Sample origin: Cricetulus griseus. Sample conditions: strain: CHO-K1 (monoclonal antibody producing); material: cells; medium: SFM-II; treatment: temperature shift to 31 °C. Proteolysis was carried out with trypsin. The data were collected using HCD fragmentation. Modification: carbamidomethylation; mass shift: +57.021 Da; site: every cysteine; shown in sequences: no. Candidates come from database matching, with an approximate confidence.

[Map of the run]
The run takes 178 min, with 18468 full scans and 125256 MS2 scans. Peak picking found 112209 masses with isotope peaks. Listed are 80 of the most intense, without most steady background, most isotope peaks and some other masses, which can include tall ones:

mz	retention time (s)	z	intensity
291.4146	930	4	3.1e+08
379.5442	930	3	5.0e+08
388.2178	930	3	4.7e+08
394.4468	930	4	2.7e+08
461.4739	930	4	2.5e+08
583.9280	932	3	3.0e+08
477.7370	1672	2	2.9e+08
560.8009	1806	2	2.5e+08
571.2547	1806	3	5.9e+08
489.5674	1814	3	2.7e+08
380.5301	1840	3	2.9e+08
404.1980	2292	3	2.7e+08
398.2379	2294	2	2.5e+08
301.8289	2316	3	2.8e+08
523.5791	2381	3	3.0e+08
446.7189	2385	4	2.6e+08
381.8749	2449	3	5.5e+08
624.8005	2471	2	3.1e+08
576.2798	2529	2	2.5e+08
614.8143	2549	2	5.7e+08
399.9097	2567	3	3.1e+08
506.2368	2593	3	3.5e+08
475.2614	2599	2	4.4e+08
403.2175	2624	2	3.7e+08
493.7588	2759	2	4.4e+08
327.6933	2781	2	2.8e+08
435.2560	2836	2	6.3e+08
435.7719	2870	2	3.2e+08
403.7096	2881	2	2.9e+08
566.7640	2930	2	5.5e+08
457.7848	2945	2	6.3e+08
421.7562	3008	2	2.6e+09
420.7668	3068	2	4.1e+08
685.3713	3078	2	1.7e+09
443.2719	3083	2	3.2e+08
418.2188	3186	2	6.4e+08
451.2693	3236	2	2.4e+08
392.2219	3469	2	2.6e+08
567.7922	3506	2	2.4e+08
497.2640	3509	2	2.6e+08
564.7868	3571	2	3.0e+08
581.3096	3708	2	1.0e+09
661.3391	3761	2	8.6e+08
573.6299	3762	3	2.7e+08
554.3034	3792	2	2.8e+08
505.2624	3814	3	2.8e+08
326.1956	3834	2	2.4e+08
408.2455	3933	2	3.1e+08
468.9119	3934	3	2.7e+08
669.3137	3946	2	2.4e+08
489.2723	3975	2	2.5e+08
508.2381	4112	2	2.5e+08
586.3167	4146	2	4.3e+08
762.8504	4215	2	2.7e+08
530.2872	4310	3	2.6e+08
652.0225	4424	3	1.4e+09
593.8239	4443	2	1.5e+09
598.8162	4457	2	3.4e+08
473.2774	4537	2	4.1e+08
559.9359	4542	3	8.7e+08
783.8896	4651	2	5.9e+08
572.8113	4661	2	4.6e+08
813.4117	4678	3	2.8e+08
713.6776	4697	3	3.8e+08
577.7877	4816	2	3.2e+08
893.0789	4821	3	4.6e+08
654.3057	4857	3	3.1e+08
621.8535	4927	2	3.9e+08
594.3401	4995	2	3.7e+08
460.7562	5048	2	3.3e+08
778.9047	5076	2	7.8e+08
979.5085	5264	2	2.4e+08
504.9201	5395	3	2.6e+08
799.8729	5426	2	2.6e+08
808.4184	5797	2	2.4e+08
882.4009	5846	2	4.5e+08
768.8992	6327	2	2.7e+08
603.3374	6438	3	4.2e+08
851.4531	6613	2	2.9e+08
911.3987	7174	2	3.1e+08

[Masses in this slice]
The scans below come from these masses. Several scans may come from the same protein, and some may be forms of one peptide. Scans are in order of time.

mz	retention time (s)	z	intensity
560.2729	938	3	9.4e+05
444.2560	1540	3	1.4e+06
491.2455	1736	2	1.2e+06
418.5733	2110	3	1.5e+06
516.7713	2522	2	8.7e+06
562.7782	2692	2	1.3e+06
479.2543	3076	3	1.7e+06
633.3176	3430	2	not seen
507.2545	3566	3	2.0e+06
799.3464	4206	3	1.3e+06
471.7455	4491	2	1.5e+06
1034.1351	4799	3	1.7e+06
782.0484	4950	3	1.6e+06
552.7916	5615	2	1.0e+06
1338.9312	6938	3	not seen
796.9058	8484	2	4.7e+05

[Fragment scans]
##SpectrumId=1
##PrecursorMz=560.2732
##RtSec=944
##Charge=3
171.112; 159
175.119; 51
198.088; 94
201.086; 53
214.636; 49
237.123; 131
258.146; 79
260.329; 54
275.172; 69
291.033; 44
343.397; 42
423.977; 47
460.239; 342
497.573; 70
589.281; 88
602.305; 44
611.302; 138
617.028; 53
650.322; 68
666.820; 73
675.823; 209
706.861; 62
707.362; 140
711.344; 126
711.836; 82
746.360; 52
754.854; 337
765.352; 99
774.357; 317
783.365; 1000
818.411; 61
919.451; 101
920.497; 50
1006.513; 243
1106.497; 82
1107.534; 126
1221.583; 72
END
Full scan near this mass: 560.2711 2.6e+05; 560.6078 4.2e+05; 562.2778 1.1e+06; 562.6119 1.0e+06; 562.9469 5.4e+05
Best match: IGSAENTSTTKEPSEK
Probability: 0.99
Protein: E3 ubiquitin-protein ligase RBBP6 (Rbbp6, A0A9J7FVJ3)
Labelled peaks:
171.112: b(2)+
201.086: internal-AE
258.146: b(3)+
460.239: y(4)+
589.281: y(5)+
602.305: y(11)-H2O++
611.302: y(11)++
666.820: y(12)-H2O++
675.823: y(12)++
711.344: y(13)++
754.854: y(14)++
774.357: y(15)-H2O++
783.365: y(15)++
818.411: y(7)+
1006.513: y(9)+
1107.534: y(10)+
1221.583: y(11)+

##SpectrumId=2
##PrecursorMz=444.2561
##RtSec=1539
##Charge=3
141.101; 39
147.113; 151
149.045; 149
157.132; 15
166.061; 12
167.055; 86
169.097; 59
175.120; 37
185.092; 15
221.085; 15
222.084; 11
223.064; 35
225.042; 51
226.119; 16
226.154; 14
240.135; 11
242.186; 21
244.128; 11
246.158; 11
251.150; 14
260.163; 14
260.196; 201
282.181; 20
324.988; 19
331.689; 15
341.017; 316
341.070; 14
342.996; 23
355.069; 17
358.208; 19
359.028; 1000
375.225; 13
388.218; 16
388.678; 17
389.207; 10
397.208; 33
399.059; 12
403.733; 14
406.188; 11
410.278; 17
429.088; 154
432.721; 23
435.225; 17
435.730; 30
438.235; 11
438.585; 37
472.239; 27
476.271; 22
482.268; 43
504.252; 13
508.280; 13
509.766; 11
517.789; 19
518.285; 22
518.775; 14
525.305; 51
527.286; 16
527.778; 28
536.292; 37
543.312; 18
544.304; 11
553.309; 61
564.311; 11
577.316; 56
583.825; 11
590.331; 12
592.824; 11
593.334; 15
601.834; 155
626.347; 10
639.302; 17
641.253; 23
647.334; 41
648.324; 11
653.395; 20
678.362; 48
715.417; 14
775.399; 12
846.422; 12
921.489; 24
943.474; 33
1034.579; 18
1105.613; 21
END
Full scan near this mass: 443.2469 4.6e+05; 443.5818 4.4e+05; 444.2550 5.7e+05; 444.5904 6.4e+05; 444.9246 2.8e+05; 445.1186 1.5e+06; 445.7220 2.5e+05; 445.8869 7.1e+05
Best match: KPALDKTTTDLK
Probability: 0.99
Protein: Pyridoxal phosphate homeostasis protein (PROSC, A0A8C2MKE9)
Labelled peaks:
147.113: y(1)+
226.154: b(2)+
242.186: y(2)-H2O+
260.196: y(2)+
282.181: internal-PAL
375.225: y(3)+
397.208: internal-PALD
403.733: y(7)++
410.278: b(4)+
438.585: precursor-NH3+++
476.271: y(4)+
508.280: b(5)-NH3+
517.789: y(9)++
525.305: b(5)+
527.286: b(10)-H2O++
527.778: b(10)-NH3++
536.292: b(10)++
544.304: y(10)-H2O++
553.309: y(10)++
577.316: y(5)+
583.825: b(11)-H2O++
592.824: b(11)++
601.834: y(11)++
626.347: internal-PALDKT
653.395: b(6)+
678.362: y(6)+
921.489: y(8)+
1034.579: y(9)+
1105.613: y(10)+

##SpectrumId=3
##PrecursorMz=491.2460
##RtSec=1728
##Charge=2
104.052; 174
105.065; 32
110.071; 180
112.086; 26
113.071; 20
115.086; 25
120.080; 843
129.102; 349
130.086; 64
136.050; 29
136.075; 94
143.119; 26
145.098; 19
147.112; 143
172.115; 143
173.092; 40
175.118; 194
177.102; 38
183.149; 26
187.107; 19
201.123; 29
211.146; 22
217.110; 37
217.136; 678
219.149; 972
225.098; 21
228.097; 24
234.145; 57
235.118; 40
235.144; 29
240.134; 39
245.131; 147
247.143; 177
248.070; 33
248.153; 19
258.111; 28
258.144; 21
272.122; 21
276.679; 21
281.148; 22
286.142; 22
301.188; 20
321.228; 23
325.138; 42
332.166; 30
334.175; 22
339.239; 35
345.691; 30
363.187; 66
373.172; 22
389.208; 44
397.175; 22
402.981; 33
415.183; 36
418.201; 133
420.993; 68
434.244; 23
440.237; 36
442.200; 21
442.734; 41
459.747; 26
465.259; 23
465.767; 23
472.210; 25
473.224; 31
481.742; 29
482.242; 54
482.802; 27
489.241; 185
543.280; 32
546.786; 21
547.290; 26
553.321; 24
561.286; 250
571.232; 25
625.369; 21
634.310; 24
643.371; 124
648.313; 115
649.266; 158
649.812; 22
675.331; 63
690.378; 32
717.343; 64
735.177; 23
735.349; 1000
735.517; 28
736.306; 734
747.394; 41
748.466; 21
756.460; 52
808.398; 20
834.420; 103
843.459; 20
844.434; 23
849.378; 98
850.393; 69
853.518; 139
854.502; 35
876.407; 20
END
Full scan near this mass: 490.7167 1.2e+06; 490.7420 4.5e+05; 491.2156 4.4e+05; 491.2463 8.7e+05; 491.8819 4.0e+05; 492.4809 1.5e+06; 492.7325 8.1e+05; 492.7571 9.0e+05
Best match: FVSSPTSEK
Probability: 0.99
Protein: Cation-independent mannose-6-phosphate receptor (Igf2r, A0A8C2MX50)
Labelled peaks:
120.080: imm. F
129.102: y(1)-H2O+
130.086: y(1)-NH3+
147.112: y(1)+
187.107: internal-VS
219.149: a(2)+
247.143: b(2)+
258.144: y(2)-H2O+
272.122: internal-SSP
281.148: y(5)++
334.175: b(3)+
363.187: y(3)+
373.172: internal-SSPT
415.183: internal-PTSE
482.242: precursor-H2O++
543.280: y(5)-H2O+
561.286: y(5)+
648.313: y(6)+
717.343: y(7)-H2O+
735.349: y(7)+
834.420: y(8)+

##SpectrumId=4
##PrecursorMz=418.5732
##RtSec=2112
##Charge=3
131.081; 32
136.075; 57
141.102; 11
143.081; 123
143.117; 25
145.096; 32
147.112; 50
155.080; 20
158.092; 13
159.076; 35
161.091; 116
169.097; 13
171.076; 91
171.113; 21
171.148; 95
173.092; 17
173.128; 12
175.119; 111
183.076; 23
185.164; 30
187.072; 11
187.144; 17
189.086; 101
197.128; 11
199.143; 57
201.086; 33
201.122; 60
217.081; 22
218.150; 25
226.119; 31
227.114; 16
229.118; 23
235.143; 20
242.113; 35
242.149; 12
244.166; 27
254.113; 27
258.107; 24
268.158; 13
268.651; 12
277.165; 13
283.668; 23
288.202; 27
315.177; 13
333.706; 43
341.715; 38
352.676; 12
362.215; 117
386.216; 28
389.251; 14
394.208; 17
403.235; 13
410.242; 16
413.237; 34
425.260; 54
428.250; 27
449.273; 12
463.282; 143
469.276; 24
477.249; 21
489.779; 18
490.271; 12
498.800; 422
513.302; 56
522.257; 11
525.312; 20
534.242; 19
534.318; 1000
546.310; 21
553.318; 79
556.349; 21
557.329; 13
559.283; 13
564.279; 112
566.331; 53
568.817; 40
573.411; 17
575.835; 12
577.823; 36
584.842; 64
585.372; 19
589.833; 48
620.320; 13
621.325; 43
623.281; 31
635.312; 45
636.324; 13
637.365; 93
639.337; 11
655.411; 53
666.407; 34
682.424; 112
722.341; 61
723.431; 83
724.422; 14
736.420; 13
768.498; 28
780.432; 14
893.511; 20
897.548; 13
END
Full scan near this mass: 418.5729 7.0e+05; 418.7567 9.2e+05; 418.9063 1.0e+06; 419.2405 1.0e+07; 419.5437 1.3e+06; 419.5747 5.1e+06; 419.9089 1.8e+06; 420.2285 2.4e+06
Best match: VEGAEIVKPSPK
Probability: 0.90
Protein: E3 ubiquitin-protein ligase RBBP6 (Rbbp6, A0A9J7FVJ3)
Labelled peaks:
147.112: y(1)+
201.122: a(2)+
229.118: b(2)+
244.166: y(2)+
410.242: y(4)-H2O+
428.250: y(4)+
449.273: y(8)++
513.302: y(10)++
556.349: y(5)+
568.817: y(11)-H2O++
577.823: y(11)++
655.411: y(6)+
768.498: y(7)+
897.548: y(8)+

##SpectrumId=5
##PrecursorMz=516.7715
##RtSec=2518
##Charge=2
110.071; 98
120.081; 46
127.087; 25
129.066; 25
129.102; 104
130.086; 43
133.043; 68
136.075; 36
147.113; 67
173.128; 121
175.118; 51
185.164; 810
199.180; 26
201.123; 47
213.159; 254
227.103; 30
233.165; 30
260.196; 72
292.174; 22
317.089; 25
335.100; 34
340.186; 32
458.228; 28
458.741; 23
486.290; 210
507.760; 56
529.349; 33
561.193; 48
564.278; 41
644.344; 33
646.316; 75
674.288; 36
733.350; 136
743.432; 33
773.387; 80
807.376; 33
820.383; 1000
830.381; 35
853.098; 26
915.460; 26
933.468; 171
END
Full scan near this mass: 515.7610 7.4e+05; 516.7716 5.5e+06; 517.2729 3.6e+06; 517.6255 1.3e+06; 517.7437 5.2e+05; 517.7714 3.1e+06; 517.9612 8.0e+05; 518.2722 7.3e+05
Best match: VLSSCPEIK
Probability: 0.99
Protein: Pyridoxal phosphate homeostasis protein (PROSC, A0A8C2MKE9)
Labelled peaks:
129.102: y(1)-H2O+
130.086: y(1)-NH3+
133.043: imm. C(cam)
147.113: y(1)+
173.128: internal-LS-CO
185.164: a(2)+
201.123: internal-LS
213.159: b(2)+
227.103: internal-PE
260.196: y(2)+
317.089: internal-SSC-H2O
335.100: internal-SSC
340.186: internal-PEI
458.228: y(8)-H2O++
486.290: y(4)+
507.760: precursor-H2O++
646.316: y(5)+
733.350: y(6)+
820.383: y(7)+
915.460: y(8)-H2O+
933.468: y(8)+

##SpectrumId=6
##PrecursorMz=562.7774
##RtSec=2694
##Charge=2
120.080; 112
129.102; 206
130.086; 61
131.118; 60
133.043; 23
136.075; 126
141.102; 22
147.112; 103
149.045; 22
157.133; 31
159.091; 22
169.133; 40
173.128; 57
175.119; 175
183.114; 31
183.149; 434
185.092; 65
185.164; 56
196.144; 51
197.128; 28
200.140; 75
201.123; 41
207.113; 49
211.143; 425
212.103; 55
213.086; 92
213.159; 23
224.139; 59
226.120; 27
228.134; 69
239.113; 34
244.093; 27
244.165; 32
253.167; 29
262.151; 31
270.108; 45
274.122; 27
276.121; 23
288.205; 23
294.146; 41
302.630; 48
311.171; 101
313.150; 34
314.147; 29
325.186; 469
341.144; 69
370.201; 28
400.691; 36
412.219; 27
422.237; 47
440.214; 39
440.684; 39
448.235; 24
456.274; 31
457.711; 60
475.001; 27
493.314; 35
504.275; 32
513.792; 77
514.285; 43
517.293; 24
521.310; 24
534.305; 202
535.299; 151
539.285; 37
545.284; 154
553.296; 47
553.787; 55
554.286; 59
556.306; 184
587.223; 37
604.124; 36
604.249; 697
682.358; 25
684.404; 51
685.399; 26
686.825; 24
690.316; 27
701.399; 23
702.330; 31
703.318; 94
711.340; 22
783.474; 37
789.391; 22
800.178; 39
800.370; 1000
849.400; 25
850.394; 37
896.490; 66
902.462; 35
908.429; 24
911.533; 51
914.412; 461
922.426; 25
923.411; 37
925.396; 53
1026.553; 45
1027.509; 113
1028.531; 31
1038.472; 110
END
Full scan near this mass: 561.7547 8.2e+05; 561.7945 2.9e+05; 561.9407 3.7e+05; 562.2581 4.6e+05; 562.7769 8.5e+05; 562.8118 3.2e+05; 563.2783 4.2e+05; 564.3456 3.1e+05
Best match: PLNPVPGCDR
Probability: 0.99
Protein: Cation-independent mannose-6-phosphate receptor (Igf2r, A0A8C2MX50)
Labelled peaks:
133.043: imm. C(cam)
169.133: internal-PV-CO
175.119: y(1)+
183.149: a(2)+
197.128: internal-PV
200.140: internal-LN-CO
211.143: b(2)+
212.103: internal-NP
228.134: internal-LN
302.630: y(5)++
311.171: internal-NPV
325.186: b(3)+
400.691: y(7)++
422.237: b(4)+
457.711: y(8)++
493.314: a(5)+
504.275: b(5)-NH3+
521.310: b(5)+
587.223: y(5)-NH3+
604.249: y(5)+
703.318: y(6)+
800.370: y(7)+
914.412: y(8)+
1027.509: y(9)+

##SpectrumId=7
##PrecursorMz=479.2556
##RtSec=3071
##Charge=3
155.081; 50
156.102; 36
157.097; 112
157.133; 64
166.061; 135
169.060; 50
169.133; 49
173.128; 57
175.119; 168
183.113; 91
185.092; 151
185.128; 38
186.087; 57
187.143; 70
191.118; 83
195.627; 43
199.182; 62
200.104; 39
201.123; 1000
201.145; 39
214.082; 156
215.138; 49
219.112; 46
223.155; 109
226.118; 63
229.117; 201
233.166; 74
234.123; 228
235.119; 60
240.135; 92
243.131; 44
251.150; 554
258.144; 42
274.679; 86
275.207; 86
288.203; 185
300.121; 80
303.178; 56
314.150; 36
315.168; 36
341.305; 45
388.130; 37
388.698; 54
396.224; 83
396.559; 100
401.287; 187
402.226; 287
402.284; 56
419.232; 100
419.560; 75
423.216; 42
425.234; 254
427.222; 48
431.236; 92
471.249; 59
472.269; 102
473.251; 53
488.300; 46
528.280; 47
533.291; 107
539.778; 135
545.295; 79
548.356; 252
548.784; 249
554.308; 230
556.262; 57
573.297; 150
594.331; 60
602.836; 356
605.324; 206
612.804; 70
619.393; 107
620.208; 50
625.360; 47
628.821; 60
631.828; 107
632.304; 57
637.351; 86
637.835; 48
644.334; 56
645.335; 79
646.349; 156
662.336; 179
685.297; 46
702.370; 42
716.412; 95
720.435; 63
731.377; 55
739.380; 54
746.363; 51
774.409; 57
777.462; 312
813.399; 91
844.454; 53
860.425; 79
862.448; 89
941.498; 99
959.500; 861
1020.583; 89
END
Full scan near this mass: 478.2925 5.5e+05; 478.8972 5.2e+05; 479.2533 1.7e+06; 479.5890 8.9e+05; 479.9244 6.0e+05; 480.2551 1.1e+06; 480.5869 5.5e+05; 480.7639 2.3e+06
Best match: GSSPSDKGTAFIIR
Probability: 0.99
Protein: Cation-independent mannose-6-phosphate receptor (Igf2r, A0A8C2MX50)
Labelled peaks:
175.119: y(1)+
201.145: y(3)++
214.082: b(3)-H2O+
274.679: y(4)++
288.203: y(2)+
300.121: internal-PSD
401.287: y(3)+
402.226: y(11)+++
431.236: y(12)+++
473.251: precursor-H2O+++
548.356: y(4)+
554.308: y(10)++
594.331: y(11)-NH3++
602.836: y(11)++
619.393: y(5)+
637.351: y(12)-H2O++
637.835: y(12)-NH3++
646.349: y(12)++
720.435: y(6)+
777.462: y(7)+
1020.583: y(9)+
Apparently also in the isolation window: DLLHPSLEEEKK (3+, m/z 479.92): b(2)+ 229.117, y(2)+ 275.207, y(4)+ 533.291, y(5)+ 662.336, y(7)+ 862.448, y(8)+ 959.500

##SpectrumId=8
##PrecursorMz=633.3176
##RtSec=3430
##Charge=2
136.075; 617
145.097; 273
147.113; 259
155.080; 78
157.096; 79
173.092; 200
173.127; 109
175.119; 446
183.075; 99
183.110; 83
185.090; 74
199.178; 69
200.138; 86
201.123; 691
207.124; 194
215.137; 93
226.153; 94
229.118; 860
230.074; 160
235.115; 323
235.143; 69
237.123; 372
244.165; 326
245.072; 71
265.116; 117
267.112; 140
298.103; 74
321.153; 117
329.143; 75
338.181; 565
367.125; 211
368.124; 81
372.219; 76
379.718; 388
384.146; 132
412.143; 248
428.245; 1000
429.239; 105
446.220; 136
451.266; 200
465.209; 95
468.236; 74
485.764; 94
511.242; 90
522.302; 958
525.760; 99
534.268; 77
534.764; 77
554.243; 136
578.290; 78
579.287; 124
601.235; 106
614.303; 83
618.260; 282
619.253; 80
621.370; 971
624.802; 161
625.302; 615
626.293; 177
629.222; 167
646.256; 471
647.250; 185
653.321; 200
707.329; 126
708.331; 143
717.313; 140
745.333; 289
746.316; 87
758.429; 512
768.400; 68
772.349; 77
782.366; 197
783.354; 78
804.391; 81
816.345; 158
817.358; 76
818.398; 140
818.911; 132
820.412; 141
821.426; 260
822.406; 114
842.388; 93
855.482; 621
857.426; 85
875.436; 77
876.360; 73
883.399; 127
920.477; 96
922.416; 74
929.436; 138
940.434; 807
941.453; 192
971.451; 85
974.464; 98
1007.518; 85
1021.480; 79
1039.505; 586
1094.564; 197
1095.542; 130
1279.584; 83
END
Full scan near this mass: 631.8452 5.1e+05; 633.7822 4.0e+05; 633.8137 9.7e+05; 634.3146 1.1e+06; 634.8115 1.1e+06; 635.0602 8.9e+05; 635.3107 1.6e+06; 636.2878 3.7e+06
Best match: TASSVIELSCAK
Probability: 0.90
Protein: Cation-independent mannose-6-phosphate receptor (Igf2r, A0A8C2MX50)
Labelled peaks:
145.097: a(2)+
147.113: y(1)+
155.080: b(2)-H2O+
173.092: b(2)+
200.138: y(2)-H2O+
201.123: y(2)-NH3+
329.143: b(4)-H2O+
446.220: b(5)+
465.209: y(4)+
578.290: y(5)+
624.802: precursor-NH3++
707.329: y(6)+
820.412: y(7)+

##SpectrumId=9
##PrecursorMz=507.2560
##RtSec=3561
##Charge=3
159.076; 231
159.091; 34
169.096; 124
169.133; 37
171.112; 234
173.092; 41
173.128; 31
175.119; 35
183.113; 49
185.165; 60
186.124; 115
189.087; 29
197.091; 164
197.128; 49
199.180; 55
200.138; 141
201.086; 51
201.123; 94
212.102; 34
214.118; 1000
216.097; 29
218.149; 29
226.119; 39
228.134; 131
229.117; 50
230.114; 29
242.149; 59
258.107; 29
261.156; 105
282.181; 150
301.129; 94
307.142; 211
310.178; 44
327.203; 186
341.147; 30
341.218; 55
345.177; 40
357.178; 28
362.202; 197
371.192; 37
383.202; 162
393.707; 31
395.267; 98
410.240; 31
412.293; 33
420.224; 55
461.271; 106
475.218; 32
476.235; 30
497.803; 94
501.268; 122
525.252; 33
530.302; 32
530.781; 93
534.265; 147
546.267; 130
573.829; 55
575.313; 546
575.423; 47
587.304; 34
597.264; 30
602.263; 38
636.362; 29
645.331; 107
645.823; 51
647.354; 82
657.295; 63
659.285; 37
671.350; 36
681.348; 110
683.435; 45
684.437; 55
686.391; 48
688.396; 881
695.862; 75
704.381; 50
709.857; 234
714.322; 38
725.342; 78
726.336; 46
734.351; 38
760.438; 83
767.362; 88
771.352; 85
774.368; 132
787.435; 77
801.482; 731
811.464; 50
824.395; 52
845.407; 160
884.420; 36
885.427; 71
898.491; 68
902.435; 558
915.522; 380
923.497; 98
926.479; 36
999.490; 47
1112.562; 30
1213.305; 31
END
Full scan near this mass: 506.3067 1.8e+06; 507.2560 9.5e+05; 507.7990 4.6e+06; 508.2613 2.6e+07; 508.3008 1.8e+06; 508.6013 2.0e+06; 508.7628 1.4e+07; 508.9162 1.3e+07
Best match: TGATEHYLINICK
Probability: 0.90
Protein: Cation-independent mannose-6-phosphate receptor (Igf2r, A0A8C2MX50)
Labelled peaks:
159.076: b(2)+
212.102: b(3)-H2O+
230.114: b(3)+
307.142: y(2)+
420.224: y(3)+
530.781: y(8)++
534.265: y(4)+
597.264: b(6)+
645.823: y(10)++
647.354: y(5)+
681.348: y(11)++
709.857: y(12)++
760.438: y(6)+
923.497: y(7)+

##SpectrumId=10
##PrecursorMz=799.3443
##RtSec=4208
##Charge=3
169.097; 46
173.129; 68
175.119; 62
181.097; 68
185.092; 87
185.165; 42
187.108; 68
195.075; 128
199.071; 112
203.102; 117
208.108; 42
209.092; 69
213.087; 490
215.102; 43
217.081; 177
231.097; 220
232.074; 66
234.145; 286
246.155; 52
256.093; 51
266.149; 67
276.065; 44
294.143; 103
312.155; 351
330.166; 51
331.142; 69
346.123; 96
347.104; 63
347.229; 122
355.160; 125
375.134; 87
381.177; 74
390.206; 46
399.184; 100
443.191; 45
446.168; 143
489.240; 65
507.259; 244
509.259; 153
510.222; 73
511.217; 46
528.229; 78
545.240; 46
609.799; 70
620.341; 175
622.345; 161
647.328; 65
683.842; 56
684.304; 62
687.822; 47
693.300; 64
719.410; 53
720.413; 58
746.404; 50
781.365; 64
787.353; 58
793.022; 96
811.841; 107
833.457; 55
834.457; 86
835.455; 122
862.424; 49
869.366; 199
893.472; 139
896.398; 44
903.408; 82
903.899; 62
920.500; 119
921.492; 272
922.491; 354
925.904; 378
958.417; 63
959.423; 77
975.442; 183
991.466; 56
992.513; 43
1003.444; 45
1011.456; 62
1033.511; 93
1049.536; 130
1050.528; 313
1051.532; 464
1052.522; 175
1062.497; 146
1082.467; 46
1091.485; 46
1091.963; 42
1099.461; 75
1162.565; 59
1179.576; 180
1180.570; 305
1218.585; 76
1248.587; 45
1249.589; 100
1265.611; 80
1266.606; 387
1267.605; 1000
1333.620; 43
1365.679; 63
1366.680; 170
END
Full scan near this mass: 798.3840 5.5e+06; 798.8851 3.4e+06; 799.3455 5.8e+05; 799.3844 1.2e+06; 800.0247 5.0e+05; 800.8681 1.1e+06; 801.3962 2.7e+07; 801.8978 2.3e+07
Best match: VDCAVLDCEDGVAENMKNEAR at M+1
Probability: 0.99
Protein: Citramalyl-CoA lyase, mitochondrial (Clybl, A0A8C2MKV0)
Labelled peaks:
175.119: y(1)+
187.108: a(2)+
215.102: b(2)+
246.155: y(2)+
375.134: b(3)+
446.168: b(4)+
489.240: y(4)+
545.240: b(5)+
609.799: y(11)++
793.022: precursor-H2O+++
811.841: y(14)++
862.424: y(7)+
869.366: y(15)++
925.904: y(16)++
975.442: y(17)++
991.466: y(8)+
1062.497: y(9)+
1082.467: y(19)-NH3++
1218.585: y(11)+
1333.620: y(12)+

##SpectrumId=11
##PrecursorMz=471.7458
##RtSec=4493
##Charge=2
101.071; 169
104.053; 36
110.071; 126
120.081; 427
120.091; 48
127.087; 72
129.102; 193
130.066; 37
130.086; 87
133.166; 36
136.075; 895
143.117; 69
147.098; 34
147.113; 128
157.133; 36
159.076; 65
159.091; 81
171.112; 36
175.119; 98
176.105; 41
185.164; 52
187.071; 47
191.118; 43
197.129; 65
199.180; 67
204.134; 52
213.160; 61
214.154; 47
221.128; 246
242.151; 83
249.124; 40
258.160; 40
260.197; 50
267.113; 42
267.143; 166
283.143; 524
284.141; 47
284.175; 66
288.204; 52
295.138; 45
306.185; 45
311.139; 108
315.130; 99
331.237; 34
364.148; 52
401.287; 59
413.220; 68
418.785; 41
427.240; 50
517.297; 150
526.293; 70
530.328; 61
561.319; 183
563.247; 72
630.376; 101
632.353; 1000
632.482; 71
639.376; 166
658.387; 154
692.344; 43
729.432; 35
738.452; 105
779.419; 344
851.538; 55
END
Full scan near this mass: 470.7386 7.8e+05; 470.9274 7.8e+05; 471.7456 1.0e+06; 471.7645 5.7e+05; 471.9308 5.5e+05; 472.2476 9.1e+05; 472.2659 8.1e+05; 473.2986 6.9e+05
Best match: YFACLLR
Probability: 0.99
Protein: NADH dehydrogenase [ubiquinone] 1 beta subcomplex subunit 9 (A0A8C2L983)
Labelled peaks:
120.081: imm. F
136.075: imm. Y
175.119: y(1)+
283.143: a(2)+
288.204: y(2)+
311.139: b(2)+
401.287: y(3)+
561.319: y(4)+
632.353: y(5)+
779.419: y(6)+
Apparently also in the isolation window: TFDAQIVIIEHK (3+, m/z 471.93): y(1)+ 147.113, b(2)+ 249.124, b(3)+ 364.148, b(5)+ 563.247, y(6)+ 738.452, y(7)+ 851.538

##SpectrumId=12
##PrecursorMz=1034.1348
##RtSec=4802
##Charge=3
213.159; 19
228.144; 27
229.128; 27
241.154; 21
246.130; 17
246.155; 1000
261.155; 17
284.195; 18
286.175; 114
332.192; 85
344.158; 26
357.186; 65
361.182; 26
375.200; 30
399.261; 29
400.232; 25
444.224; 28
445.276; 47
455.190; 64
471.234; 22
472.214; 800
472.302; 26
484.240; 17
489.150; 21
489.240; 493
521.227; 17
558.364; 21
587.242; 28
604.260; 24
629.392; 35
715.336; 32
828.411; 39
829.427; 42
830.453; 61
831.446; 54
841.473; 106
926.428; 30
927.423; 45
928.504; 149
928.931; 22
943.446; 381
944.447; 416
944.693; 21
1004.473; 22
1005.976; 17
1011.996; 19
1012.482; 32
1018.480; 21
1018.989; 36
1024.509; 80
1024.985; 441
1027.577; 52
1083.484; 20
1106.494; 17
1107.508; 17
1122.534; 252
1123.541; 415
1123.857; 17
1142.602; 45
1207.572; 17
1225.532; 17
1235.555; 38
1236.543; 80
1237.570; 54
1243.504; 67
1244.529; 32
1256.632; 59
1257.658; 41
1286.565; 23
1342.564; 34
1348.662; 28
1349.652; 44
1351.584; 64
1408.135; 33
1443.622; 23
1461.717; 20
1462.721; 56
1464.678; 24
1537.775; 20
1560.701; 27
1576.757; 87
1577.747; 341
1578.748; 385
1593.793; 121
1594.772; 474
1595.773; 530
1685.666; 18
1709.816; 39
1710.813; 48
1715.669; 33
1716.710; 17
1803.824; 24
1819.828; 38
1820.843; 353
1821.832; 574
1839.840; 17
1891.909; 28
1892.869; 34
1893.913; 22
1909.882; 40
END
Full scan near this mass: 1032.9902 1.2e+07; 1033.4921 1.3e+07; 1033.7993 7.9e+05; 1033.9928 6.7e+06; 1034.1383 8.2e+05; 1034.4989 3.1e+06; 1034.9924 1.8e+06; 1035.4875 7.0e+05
Best match: TALLESDDHTCPTCNQNDVSPDALIANK at M+1
Probability: 0.85
Also possible: something else [0.15]
Protein: E3 ubiquitin-protein ligase RBBP6 (Rbbp6, A0A9J7FVJ3)
Labelled peaks:
261.155: y(2)+
286.175: b(3)+
332.192: y(3)+
399.261: b(4)+
445.276: y(4)+
558.364: y(5)+
629.392: y(6)+
841.473: y(8)+
928.504: y(9)+
928.931: y(17)++
1027.577: y(10)+
1083.484: b(10)+
1142.602: y(11)+
1225.532: b(11)-H2O+
1243.504: b(11)+
1256.632: y(12)+
1286.565: y(23)++
1342.564: y(24)-NH3++
1715.669: b(15)+
1839.840: y(17)-NH3+

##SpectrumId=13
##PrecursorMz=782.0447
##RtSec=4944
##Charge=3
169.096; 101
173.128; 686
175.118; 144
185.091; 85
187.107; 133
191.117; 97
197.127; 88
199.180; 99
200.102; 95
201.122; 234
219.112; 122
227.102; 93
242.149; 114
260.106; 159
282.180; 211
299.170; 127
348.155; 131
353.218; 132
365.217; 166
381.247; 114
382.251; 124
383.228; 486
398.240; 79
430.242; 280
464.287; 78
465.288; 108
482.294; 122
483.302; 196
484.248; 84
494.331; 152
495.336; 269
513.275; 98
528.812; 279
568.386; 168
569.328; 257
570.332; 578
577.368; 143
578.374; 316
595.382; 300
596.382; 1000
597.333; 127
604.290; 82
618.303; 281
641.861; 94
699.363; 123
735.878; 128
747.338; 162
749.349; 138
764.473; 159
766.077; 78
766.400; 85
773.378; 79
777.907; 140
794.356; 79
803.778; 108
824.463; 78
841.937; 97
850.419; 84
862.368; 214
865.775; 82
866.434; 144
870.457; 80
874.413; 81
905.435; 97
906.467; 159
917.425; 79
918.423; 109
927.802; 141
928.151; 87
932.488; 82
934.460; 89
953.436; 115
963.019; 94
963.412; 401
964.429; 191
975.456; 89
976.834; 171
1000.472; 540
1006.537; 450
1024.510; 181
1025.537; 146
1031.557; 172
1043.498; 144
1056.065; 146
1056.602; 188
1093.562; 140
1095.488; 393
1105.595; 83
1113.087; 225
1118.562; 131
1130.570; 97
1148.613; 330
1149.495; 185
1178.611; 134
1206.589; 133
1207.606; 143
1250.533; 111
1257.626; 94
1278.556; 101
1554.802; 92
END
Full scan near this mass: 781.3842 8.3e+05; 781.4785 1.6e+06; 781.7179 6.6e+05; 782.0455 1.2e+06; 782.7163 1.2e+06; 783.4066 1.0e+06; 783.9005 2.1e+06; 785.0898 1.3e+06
Best match: LLQNQIQQQTWTDEGMPSAR
Probability: 0.90
Protein: Leucyl-cystinyl aminopeptidase (H671_2g6297, A0A061IDG6)
Labelled peaks:
175.118: y(1)+
199.180: a(2)+
430.242: y(4)+
597.333: b(5)+
618.303: y(6)+
747.338: y(7)+
862.368: y(8)+
874.413: y(15)++
963.412: y(9)+
1149.495: y(10)+
1178.611: b(10)-NH3+
1250.533: y(11)+

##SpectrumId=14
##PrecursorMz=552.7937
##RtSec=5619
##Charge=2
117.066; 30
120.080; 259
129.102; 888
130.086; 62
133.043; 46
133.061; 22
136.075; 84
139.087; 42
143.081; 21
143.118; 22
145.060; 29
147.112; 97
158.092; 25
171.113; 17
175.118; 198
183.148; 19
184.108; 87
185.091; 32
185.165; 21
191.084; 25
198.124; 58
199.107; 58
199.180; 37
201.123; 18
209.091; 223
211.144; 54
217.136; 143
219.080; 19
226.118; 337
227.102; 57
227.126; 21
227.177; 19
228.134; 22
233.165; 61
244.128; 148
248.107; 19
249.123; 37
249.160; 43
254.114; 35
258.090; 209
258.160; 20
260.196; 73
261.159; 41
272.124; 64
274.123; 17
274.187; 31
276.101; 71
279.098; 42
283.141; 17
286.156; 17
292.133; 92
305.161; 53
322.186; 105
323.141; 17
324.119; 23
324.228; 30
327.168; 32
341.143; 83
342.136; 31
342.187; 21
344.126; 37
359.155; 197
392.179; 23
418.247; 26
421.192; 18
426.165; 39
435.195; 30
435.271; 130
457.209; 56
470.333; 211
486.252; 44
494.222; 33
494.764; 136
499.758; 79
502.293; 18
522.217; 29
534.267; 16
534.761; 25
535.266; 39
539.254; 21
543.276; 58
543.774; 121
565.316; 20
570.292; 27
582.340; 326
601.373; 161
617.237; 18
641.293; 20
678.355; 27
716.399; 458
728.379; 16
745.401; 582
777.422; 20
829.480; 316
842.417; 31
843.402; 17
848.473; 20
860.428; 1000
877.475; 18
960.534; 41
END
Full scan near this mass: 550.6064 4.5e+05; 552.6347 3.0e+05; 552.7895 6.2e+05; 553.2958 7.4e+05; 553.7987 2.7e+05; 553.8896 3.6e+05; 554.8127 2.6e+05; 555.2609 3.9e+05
Best match: GSMIDMPLLK
Probability: 0.99
Protein: Citramalyl-CoA lyase, mitochondrial (Clybl, A0A8C2MKV0)
Labelled peaks:
117.066: a(2)+
129.102: y(1)-H2O+
130.086: y(1)-NH3+
145.060: b(2)+
147.112: y(1)+
248.107: a(3)+
258.090: b(3)-H2O+
260.196: y(2)+
276.101: b(3)+
470.333: y(4)+
601.373: y(5)+
617.237: b(6)-H2O+
716.399: y(6)+
829.480: y(7)+

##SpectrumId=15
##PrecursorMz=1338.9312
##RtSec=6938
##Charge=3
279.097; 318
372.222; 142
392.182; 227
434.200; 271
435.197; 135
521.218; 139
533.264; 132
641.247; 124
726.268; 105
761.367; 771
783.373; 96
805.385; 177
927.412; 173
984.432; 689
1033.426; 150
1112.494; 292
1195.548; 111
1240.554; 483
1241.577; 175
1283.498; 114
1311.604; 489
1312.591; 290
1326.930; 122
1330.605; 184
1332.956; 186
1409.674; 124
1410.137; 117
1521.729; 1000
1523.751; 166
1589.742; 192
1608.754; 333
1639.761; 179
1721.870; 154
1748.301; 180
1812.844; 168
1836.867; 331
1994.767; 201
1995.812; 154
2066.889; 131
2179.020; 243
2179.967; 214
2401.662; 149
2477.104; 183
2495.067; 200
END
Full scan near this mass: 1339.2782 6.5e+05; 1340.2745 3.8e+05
Best match: DYLESETCSLSSEQHDIAIDLSPLAQQGGSSYVSDGR
Probability: 0.90
Protein: Cation-independent mannose-6-phosphate receptor (Igf2r, A0A8C2MX50)
Labelled peaks:
279.097: b(2)+
392.182: b(3)+
434.200: y(4)+
521.218: b(4)+
533.264: y(5)+
761.367: y(15)++
783.373: y(7)+
927.412: y(9)+
984.432: y(10)+
1033.426: b(18)++
1112.494: y(11)+
1240.554: y(12)+
1311.604: y(13)+
1332.956: precursor-H2O+++
1521.729: y(15)+
1608.754: y(16)+
1639.761: y(31)++
1721.870: y(17)+
1836.867: y(18)+
2477.104: b(22)-NH3+

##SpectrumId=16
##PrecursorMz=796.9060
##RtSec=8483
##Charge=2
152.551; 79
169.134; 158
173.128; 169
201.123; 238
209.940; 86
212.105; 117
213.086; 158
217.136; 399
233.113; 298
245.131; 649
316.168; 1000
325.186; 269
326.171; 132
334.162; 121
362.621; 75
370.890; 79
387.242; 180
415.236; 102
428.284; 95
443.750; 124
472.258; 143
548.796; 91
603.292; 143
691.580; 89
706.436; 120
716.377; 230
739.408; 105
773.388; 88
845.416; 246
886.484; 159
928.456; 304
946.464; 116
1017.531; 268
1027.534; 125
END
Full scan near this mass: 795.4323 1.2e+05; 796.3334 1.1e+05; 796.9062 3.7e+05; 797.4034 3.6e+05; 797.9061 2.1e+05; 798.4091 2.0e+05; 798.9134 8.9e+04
Best match: LMAVPNLFMLETVD
Probability: 0.99
Protein: Pyridoxal phosphate homeostasis protein (PROSC, A0A8C2MKE9)
Labelled peaks:
173.128: internal-TV-CO
201.123: internal-TV
217.136: a(2)+
233.113: y(2)+
245.131: b(2)+
316.168: b(3)+
325.186: internal-PNL
334.162: y(3)+
387.242: a(4)+
415.236: b(4)+
472.258: internal-PNLF
603.292: internal-PNLFM
716.377: internal-PNLFML
886.484: b(8)+
1017.531: b(9)+

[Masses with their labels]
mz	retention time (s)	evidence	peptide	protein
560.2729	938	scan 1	IGSAENTSTTKEPSEK	Rbbp6
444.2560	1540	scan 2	KPALDKTTTDLK	PROSC
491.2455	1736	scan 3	FVSSPTSEK	Igf2r
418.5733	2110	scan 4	VEGAEIVKPSPK	Rbbp6
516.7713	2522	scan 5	VLSSCPEIK	PROSC
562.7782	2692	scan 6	PLNPVPGCDR	Igf2r
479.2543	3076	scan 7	GSSPSDKGTAFIIR	Igf2r
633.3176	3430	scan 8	TASSVIELSCAK	Igf2r
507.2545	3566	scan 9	TGATEHYLINICK	Igf2r
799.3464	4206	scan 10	VDCAVLDCEDGVAENMKNEAR at M+1	Clybl
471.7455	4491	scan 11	YFACLLR	NADH dehydrogenase [ubiquinone] 1 beta subcomplex subunit 9 (A0A8C2L983)
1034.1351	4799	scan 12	TALLESDDHTCPTCNQNDVSPDALIANK at M+1	Rbbp6
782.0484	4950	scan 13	LLQNQIQQQTWTDEGMPSAR	Leucyl-cystinyl aminopeptidase (A0A061IDG6)
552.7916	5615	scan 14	GSMIDMPLLK	Clybl
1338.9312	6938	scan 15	DYLESETCSLSSEQHDIAIDLSPLAQQGGSSYVSDGR	Igf2r
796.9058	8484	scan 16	LMAVPNLFMLETVD	PROSC

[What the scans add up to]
- Scans 1, 4 and 12: 3 peptides of E3 ubiquitin-protein ligase RBBP6 (Rbbp6, A0A9J7FVJ3). These scans cover residues 286-313, 1169-1180 and 1219-1234 of its 1790 residues.
- Scans 2, 5 and 16: 3 peptides of Pyridoxal phosphate homeostasis protein (PROSC, A0A8C2MKE9). These scans cover residues 113-121, 136-149 and 286-297 of its 306 residues.
- Scans 3, 6, 7, 8, 9 and 15: 6 peptides of Cation-independent mannose-6-phosphate receptor (Igf2r, A0A8C2MX50). These scans cover residues 321-357, 551-559, 816-825, 1024-1037, 1397-1409 and 2088-2099 of its 2491 residues.
- Scans 10 and 14: 2 peptides of Citramalyl-CoA lyase, mitochondrial (Clybl, A0A8C2MKV0). These scans cover residues 65-85 and 314-323 of its 338 residues.